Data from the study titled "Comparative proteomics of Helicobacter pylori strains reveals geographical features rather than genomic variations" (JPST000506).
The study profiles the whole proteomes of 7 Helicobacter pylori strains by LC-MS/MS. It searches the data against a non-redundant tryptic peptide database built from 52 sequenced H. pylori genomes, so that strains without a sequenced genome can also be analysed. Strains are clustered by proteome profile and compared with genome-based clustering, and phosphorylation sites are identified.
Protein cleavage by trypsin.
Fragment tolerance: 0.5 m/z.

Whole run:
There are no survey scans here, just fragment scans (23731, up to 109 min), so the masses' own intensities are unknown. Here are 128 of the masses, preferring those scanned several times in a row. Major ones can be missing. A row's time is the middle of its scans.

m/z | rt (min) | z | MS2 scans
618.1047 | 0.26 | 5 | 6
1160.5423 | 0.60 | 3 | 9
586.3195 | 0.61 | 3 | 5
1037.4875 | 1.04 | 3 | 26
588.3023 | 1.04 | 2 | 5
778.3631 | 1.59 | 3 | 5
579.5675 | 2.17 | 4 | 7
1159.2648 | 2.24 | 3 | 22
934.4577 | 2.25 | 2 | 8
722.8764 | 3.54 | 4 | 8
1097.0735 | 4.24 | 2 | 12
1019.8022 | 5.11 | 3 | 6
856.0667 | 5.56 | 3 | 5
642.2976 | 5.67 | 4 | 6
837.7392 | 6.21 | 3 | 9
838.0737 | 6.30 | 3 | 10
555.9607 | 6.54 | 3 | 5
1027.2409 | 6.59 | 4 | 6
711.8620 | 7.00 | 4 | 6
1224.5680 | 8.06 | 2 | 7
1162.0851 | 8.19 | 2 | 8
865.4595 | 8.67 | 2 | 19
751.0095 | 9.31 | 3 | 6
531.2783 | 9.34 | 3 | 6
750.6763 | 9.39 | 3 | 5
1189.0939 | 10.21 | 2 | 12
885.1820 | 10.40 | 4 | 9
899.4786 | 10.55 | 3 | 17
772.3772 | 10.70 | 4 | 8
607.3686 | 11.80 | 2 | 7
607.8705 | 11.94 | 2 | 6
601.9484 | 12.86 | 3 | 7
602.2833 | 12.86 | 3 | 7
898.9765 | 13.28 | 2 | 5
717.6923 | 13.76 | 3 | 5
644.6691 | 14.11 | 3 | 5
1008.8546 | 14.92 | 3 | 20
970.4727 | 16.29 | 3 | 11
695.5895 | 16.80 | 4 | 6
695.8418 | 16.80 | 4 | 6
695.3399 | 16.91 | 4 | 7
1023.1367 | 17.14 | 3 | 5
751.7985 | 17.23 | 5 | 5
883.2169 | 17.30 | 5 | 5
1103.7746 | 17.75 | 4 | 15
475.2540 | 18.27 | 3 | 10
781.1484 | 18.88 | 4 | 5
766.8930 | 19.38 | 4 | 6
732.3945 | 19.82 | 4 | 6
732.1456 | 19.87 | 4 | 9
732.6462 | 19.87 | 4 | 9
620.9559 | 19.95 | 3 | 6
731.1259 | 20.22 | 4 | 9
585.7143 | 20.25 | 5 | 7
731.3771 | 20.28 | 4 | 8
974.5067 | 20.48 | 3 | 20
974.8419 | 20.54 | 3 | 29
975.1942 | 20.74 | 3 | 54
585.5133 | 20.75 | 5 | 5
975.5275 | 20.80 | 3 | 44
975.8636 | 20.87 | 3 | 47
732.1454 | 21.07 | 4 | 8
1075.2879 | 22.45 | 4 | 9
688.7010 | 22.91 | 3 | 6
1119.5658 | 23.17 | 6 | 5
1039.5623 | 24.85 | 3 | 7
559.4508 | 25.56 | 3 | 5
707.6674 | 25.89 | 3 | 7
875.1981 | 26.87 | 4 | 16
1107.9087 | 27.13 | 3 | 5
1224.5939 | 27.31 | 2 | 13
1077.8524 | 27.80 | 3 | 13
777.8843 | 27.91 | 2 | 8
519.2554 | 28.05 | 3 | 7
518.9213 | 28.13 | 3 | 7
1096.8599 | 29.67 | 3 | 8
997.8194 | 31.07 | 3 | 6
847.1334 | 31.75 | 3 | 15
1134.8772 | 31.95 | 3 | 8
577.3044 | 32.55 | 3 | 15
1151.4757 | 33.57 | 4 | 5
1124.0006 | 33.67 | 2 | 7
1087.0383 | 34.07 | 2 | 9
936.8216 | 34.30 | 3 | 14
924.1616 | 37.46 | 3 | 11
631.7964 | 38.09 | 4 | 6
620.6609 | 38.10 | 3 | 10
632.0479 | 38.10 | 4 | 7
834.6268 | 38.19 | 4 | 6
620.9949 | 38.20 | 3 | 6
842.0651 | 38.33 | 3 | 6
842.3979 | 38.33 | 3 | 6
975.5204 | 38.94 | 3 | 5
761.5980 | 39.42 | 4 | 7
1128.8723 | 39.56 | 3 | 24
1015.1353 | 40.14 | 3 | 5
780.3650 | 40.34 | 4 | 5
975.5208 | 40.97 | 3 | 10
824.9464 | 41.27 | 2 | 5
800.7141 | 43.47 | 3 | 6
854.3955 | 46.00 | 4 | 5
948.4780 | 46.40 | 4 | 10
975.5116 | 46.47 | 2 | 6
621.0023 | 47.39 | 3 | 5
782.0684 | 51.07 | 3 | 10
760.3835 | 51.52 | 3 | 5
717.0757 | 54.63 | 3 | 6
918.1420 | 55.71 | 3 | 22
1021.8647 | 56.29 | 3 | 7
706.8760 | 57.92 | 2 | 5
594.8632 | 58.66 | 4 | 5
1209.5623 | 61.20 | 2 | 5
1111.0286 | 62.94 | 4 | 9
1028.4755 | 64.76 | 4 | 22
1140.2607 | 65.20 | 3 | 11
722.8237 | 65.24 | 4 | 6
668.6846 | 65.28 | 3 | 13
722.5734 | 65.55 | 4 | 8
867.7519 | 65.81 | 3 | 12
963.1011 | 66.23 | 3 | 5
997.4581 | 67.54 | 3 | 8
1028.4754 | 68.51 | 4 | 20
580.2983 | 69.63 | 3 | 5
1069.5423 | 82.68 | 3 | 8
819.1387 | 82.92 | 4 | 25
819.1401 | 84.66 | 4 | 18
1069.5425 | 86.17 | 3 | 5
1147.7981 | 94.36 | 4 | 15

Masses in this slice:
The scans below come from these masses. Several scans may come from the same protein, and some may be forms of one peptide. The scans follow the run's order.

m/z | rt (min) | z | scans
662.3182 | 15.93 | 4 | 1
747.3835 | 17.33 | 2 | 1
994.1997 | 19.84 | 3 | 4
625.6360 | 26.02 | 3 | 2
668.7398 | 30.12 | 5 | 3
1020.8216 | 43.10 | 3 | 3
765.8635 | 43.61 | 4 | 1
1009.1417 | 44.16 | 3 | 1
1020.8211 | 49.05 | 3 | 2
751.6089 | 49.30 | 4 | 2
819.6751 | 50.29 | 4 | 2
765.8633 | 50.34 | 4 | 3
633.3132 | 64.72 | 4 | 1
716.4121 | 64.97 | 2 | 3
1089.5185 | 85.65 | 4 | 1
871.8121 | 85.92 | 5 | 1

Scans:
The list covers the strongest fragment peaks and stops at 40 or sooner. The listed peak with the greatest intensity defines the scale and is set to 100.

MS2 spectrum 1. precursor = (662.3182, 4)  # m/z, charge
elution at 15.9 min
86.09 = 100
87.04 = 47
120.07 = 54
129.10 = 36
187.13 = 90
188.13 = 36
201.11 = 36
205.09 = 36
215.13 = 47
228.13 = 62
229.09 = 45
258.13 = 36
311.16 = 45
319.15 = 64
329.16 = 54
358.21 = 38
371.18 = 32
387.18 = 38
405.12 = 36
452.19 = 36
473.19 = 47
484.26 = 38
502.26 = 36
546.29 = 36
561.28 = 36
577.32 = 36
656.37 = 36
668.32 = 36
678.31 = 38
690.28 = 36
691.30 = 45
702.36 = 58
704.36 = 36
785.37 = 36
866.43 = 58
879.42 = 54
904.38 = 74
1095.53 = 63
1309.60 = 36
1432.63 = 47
Peptide matches:
1. TLADSSDILNIATHVSETTMNLD(cam)K - 35%
Peak identities: 86.09: immonium L/I, 187.13: a2, 319.15: y2, 1095.53: y9, 879.42: y7, 215.13: b2, 1432.63: y12, 691.30: y18+++, 502.26: y13+++, 129.10: y1-H2O, 258.13: a3, 546.29: y4, 690.28: b7, 785.37: b8-H2O

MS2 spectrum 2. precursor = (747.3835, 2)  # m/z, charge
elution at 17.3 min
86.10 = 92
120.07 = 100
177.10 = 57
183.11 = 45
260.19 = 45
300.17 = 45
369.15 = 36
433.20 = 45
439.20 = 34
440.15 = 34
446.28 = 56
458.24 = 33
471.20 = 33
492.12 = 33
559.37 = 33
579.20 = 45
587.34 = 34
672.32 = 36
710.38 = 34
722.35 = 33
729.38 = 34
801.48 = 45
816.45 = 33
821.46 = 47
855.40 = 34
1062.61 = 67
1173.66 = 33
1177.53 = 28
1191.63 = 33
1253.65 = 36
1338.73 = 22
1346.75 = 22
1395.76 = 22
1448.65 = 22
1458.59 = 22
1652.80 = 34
Peptide matches: unidentified

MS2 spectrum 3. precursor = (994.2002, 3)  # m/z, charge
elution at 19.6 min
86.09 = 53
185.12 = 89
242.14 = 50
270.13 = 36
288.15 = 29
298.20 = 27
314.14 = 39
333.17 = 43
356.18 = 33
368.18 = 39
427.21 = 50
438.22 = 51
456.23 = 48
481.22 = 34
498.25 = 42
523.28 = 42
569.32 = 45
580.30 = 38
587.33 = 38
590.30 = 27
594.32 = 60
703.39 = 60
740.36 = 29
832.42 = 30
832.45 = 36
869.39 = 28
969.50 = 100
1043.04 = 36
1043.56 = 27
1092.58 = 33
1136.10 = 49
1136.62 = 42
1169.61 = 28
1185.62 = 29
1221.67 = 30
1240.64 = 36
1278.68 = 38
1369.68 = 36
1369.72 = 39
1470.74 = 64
Peptide matches:
1. IALQNAVSVSSLLLTTEATVHEIKEE(cam)K - 50%
2. IALQNAVSVSSLLLTTEATVHEIKE(cam)EK - 10%
3. IALQNAVSVSSLLLTTEATVHEIK(cam)EEK - 10%
Localization is not certain.
Peak identities, assuming the first: 969.50: y7, 185.12: b2, 1470.74: y12, 703.39: y5, 594.32: b6-NH3 or y15-H2O+++, 86.09: immonium L/I, 1136.10: y20++, 333.17: y2, 523.28: b5-NH3, 1369.72: y11, 1278.68: y23++, 832.45: y6, 1043.04: y18++, 270.13: a3, 1240.64: y10, 1092.58: y19++, 1185.62: y21++, 1169.61: y9, 590.30: y4, 298.20: b3

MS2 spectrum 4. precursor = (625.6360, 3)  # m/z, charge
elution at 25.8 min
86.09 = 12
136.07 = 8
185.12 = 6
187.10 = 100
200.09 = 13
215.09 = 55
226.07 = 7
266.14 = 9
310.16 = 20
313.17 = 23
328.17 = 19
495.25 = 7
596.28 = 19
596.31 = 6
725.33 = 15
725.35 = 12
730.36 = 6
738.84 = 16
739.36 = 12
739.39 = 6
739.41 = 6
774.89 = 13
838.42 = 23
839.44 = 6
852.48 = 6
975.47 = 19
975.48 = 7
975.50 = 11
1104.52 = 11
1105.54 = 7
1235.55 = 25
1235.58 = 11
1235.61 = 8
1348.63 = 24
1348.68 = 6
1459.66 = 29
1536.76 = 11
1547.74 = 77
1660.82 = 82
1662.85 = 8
Peptide matches:
1. DVLAQLMEHLETGQYK - 99%
Peak identities: 187.10: a2, 1660.82: y14, 1547.74: y13, 215.09: b2, 1459.66: y12-NH3, 1235.55: y10, 1348.63: y11, 838.42: y7, 310.16: y2, 596.28: y5, 975.47: y8, 328.17: b3, 738.84: y12++, 725.33: y6, 200.09: b4++, 86.09: immonium L/I, 1104.52: y9, 136.07: immonium Y, 495.25: y4, 1105.54: y9 isotope, 839.44: y7 isotope

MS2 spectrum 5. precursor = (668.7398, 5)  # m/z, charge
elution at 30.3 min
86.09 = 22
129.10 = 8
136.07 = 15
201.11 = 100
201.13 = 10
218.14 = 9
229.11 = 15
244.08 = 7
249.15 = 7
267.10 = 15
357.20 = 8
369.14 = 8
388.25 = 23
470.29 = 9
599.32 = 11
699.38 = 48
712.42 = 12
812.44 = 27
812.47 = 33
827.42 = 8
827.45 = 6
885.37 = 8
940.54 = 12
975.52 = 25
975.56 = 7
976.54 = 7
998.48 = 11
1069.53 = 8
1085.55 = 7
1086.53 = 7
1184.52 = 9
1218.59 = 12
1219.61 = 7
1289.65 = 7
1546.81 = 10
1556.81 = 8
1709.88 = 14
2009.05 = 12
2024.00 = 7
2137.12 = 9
Peptide matches: unidentified

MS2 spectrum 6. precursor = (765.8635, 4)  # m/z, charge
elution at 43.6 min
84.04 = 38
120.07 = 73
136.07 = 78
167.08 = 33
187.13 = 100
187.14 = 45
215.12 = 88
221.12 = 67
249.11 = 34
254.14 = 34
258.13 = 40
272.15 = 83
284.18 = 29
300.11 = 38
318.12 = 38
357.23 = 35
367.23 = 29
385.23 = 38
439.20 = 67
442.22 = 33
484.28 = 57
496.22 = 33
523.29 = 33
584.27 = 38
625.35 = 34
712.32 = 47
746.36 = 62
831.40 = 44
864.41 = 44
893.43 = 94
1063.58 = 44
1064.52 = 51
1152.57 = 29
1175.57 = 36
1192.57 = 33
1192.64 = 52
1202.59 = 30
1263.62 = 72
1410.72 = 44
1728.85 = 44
Peptide matches:
1. TIGLVGLGDQDTYSETFAEGIFH(cam)IYEK - 70%
Peak identities: 187.13: a2, 893.43: y6, 215.12: b2, 272.15: b3, 136.07: immonium Y, 120.07: immonium F, 1263.62: y10, 439.20: y3, 746.36: y5, 484.28: b5, 1192.64: y9, 1410.72: y11, 864.41: y14++, 1063.58: y8, 385.23: b4, 1175.57: y19++, 254.14: b3-H2O, 523.29: b6-H2O, 1152.57: b12-H2O, 367.23: b4-H2O

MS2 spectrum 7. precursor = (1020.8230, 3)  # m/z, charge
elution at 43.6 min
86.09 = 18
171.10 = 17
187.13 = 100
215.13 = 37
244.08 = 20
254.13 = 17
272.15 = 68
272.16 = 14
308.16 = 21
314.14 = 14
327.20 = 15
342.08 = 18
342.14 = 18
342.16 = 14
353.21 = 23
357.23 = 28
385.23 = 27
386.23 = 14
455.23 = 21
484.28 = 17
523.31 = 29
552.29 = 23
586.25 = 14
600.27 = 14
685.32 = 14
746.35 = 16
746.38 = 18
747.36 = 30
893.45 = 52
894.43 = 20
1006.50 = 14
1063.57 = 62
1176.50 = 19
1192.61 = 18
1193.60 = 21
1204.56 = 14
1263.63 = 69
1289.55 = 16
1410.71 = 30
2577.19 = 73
Peptide matches:
1. TIGLVGLGDQDTYSETFAEGIFH(cam)IYEK - 40%
Peak identities: 187.13: a2, 2577.19: y22, 1263.63: y10, 272.15: b3, 1063.57: y8, 893.45: y6, 215.13: b2, 1410.71: y11, 523.31: b6-H2O, 357.23: a4, 385.23: b4, 552.29: y4, 244.08: a3, 894.43: y6 isotope, 86.09: immonium L/I, 746.38: y5, 1192.61: y9, 254.13: b3-H2O, 484.28: b5, 1289.55: y22++, 1006.50: y7

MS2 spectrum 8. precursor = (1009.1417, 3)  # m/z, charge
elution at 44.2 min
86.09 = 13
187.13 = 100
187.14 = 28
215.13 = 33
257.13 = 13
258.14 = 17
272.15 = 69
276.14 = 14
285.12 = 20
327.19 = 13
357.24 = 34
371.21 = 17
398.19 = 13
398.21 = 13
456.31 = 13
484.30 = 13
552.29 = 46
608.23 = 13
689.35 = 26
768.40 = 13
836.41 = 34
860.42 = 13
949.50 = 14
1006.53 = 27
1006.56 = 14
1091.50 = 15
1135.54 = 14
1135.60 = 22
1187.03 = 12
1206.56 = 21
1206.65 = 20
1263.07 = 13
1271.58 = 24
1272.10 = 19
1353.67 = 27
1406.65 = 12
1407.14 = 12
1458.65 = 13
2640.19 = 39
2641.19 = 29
Peptide matches:
1. TIGLVGLGDQDTYSETFAEGIFHIYEK + a sodium ion in place of a proton (+21.982 Da) (site open) - 90%
Peak identities: 187.13: a2, 272.15: b3, 552.29: y4, 357.24: a4, 836.41: y6, 215.13: b2, 1006.53: y8, 1353.67: y11, 689.35: y5, 1271.58: y22++, 1135.60: y9, 1206.56: y10, 258.14: y2-H2O, 1091.50: b11, 949.50: y7, 276.14: y2, 484.30: b5, 86.09: immonium L/I, 456.31: a5, 1406.65: y25++

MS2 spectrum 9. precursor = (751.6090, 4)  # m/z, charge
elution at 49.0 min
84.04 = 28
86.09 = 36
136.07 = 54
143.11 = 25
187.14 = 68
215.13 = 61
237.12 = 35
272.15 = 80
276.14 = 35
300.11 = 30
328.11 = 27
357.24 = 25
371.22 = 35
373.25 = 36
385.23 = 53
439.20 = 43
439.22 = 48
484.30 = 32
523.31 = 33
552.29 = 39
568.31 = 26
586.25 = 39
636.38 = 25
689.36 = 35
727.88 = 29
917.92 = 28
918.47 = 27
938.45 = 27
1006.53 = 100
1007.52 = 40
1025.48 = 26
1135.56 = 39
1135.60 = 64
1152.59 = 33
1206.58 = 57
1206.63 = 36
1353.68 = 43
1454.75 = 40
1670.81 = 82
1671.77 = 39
Relative to scan 8, the neutral mass is about 22.00 Da lighter. Recurring here: that scan's b5, y2, y4, y5, y8, y9, y10 and y11.
Peptide matches:
1. TIGLVGLGDQDTYSETFAEGIFHIYEK - 99%
Peak identities: 1006.53: y8, 1670.81: y14, 272.15: b3, 187.14: a2, 1135.60: y9, 215.13: b2, 1206.58: y10, 136.07: immonium Y, 385.23: b4, 439.22: y3, 1353.68: y11, 1007.52: y8 isotope, 1454.75: y12, 1671.77: y14 isotope, 552.29: y4, 86.09: immonium L/I, 276.14: y2, 689.36: y5, 1152.59: b12-H2O, 523.31: b6-H2O, 484.30: b5, 727.88: y12++, 917.92: y15++, 328.11: b7++, 568.31: y9++, 1025.48: y17++, 636.38: b7-H2O, 357.24: a4

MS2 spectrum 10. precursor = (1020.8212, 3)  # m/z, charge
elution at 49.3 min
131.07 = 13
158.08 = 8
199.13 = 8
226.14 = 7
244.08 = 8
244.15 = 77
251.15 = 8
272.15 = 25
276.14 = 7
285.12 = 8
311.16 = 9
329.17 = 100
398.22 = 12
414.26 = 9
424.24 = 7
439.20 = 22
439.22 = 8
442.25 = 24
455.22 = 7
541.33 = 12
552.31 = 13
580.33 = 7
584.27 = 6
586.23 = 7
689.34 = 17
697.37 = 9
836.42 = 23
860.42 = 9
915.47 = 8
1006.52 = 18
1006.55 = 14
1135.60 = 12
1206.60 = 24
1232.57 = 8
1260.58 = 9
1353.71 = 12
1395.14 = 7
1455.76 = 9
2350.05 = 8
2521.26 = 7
Against scan 9, this peptide measures about 57.03 Da heavier. Recurring here: scan 9's y2, y3, y4, y5, y8, y9, y10 and y11. Shifted by that mass: scan 9's b2 to 272.15, b3 to 329.17, b4 to 442.25, b5 to 541.33.
Peptide matches:
1. (cam)-TIGLVGLGDQDTYSETFAEGIFHIYEK - 65%
Peak identities: 329.17: b3, 244.15: a2, 272.15: b2, 442.25: b4, 1206.60: y10, 836.42: y6, 439.20: y3, 1006.52: y8, 689.34: y5, 552.31: y4, 131.07: a1, 1135.60: y9, 541.33: b5, 1353.71: y11, 311.16: b3-H2O, 1260.58: y22++, 414.26: a4, 2350.05: y20, 580.33: b6-H2O, 424.24: b4-H2O, 276.14: y2, 1395.14: y25++

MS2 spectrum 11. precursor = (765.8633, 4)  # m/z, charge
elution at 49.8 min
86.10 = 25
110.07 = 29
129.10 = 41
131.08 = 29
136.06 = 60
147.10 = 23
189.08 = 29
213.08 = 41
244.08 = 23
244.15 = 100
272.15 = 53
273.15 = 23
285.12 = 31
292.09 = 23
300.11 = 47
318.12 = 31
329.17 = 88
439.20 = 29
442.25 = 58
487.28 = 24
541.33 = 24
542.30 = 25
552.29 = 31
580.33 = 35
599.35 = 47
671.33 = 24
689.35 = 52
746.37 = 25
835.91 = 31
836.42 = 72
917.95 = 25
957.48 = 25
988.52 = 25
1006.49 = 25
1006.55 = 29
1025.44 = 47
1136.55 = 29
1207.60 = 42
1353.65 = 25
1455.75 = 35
Relative to scan 9, the neutral mass is about 57.02 Da heavier. Shared peaks include scan 9's y3, y4, y5, y8, y11 and y17++. Shifted by that mass: scan 9's b2 to 272.15, b3 to 329.17, b4 to 442.25, b5 to 541.33.
Peptide matches:
1. (cam)-TIGLVGLGDQDTYSETFAEGIFHIYEK - 70%
Peak identities: 244.15: a2, 329.17: b3, 836.42: y6, 136.06: immonium Y, 442.25: b4, 272.15: b2, 689.35: y5, 1025.44: y17++, 129.10: y1-H2O, 580.33: b6-H2O, 552.29: y4, 835.91: y14++, 110.07: immonium H, 131.08: a1, 439.20: y3, 1006.55: y8, 86.10: immonium L/I, 988.52: y8-H2O, 1353.65: y11, 541.33: b5, 671.33: y5-H2O, 147.10: y1

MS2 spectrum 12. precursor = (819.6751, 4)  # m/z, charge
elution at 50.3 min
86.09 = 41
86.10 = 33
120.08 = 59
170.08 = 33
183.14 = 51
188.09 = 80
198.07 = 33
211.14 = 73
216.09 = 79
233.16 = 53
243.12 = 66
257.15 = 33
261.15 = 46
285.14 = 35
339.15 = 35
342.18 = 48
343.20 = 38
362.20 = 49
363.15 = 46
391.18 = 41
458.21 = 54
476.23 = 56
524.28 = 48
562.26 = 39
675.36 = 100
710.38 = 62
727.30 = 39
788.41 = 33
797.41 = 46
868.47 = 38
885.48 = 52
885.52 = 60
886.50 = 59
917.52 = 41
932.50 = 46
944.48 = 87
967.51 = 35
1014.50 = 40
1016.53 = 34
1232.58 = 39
Peptide matches:
1. (cam)-SAFLEPISVHFHIGSQLLDLEPIIEASQK - 40%
Peak identities: 675.36: y6, 188.09: a2, 216.09: b2, 885.52: y8, 120.08: immonium F, 476.23: b4, 458.21: b4-H2O, 362.20: y3, 797.41: b14++ or b7-H2O, 86.09: immonium L/I, 1014.50: y9, 562.26: y5, 257.15: y2-H2O, 788.41: y7, 198.07: b2-H2O

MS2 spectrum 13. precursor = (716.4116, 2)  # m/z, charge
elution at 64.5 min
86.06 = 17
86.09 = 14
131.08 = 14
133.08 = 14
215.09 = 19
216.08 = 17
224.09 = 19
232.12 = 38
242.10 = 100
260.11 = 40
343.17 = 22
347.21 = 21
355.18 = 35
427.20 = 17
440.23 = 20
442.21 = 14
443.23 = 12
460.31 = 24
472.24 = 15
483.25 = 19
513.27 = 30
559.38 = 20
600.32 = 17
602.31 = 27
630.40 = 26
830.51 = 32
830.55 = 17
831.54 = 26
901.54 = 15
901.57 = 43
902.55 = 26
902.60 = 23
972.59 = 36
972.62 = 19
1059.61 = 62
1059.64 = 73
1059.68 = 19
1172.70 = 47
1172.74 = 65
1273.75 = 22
Peptide matches:
1. KIRNAM(ox)LESLLK - 55%
Peak identities: 242.10: b2, 1059.64: b9, 1172.74: b10, 260.11: y2, 972.59: b8, 460.31: y4, 224.09: b2-H2O, 86.06: immonium L/I

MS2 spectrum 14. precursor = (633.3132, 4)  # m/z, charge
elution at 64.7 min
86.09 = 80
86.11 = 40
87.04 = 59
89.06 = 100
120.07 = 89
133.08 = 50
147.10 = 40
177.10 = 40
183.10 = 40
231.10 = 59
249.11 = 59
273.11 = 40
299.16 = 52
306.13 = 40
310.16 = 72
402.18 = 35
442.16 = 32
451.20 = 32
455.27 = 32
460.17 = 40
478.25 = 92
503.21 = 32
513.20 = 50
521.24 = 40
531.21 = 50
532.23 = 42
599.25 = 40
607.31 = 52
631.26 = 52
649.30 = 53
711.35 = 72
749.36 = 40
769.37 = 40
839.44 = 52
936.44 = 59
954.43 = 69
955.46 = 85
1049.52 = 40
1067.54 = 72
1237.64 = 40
Peptide matches:
1. EFNSAVFTGLVQGIIDQSQSVYK - 90%
Peak identities: 120.07: immonium F, 86.09: immonium L/I, 310.16: y2, 711.35: y6, 1067.54: y9, 954.43: y8, 249.11: a2, 936.44: b9-NH3 or y8-H2O, 839.44: y7, 631.26: b6-NH3, 531.21: b5-H2O, 147.10: y1, 460.17: b4-H2O, 1049.52: b10-NH3 or y9-H2O, 1237.64: y11

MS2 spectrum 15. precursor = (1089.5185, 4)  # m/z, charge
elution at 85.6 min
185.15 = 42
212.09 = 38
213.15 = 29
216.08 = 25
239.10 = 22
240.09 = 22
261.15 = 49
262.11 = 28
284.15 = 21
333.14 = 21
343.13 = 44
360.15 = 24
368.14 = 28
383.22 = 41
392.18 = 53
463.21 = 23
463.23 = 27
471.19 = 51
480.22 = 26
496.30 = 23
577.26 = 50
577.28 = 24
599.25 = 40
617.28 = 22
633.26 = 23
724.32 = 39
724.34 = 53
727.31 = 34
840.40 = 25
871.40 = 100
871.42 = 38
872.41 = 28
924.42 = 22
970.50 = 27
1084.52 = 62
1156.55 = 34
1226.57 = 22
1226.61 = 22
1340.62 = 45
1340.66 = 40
Peptide matches:
1. VLSTIGSQTNYGTNTNFPNMQQQLTYLNAANVFFNAMNK - 90%
Peak identities: 871.40: y7, 1084.52: y9, 392.18: y3, 724.34: y6, 577.26: y5, 261.15: y2, 1340.62: y12, 185.15: a2, 383.22: b4-H2O, 727.31: y13++, 970.50: y8, 463.23: y4, 496.30: b5-H2O, 1226.57: y11

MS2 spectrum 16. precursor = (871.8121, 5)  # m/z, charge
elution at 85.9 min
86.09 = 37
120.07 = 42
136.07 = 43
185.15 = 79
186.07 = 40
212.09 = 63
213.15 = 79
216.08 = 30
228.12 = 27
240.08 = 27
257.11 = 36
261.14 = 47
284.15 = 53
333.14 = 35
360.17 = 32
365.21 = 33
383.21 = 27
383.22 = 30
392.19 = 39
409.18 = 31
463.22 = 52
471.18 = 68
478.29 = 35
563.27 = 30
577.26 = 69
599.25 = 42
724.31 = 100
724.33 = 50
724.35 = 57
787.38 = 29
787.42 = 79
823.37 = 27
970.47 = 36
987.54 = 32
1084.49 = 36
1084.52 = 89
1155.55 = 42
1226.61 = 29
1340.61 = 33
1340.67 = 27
Same neutral mass as scan 15, at another charge and at about the same time. Recurring here: that scan's y3, y4, y5, y6, y8, y9, y11 and y12.
Peptide matches:
1. VLSTIGSQTNYGTNTNFPNMQQQLTYLNAANVFFNAMNK - 90%
Peak identities: 724.31: y6, 1084.52: y9, 185.15: a2, 213.15: b2, 577.26: y5, 463.22: y4, 261.14: y2, 136.07: immonium Y, 120.07: immonium F, 1155.55: y10, 392.19: y3, 86.09: immonium L/I, 970.47: y8, 1340.61: y12, 383.22: b4-H2O, 1226.61: y11

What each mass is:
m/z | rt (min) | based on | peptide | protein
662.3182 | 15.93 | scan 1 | TLADSSDILNIATHVSETTMNLD(cam)K (only a guess) | a variant or close relative of Chemotaxis protein (A0AAE5U7Q5), if the peptide is right
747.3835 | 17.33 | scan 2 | unknown | -
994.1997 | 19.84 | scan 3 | IALQNAVSVSSLLLTTEATVHEIKEE(cam)K (uncertain) | groEL, if the peptide is right
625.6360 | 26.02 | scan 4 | DVLAQLMEHLETGQYK | Chemotaxis protein (A0AAE5U7Q5)
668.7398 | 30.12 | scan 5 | unknown | -
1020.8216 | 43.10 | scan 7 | TIGLVGLGDQDTYSETFAEGIFH(cam)IYEK (only a guess) | fldA, if the peptide is right
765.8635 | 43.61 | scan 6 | TIGLVGLGDQDTYSETFAEGIFH(cam)IYEK (uncertain) | fldA, if the peptide is right
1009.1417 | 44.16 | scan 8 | TIGLVGLGDQDTYSETFAEGIFHIYEK + a sodium ion in place of a proton (+21.982 Da) (site open) | fldA
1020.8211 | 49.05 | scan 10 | (cam)-TIGLVGLGDQDTYSETFAEGIFHIYEK (uncertain) | fldA, if the peptide is right
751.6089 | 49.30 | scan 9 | TIGLVGLGDQDTYSETFAEGIFHIYEK | fldA
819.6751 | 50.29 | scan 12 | (cam)-SAFLEPISVHFHIGSQLLDLEPIIEASQK (only a guess) | a variant or close relative of lysA, if the peptide is right
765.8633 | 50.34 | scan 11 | (cam)-TIGLVGLGDQDTYSETFAEGIFHIYEK (uncertain) | fldA, if the peptide is right
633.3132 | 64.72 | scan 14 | EFNSAVFTGLVQGIIDQSQSVYK | a variant or close relative of alpA
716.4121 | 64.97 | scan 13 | KIRNAM(ox)LESLLK (uncertain) | a variant or close relative of ABC transporter permease (A0ABD6QX55), if the peptide is right
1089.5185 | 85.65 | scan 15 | VLSTIGSQTNYGTNTNFPNMQQQLTYLNAANVFFNAMNK | a variant or close relative of alpA
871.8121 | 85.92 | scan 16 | VLSTIGSQTNYGTNTNFPNMQQQLTYLNAANVFFNAMNK | a variant or close relative of alpA

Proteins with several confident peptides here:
- Scans 14, 15 and 16: 2 peptides of Adhesin (alpA, A0PAR6) or of its close relatives.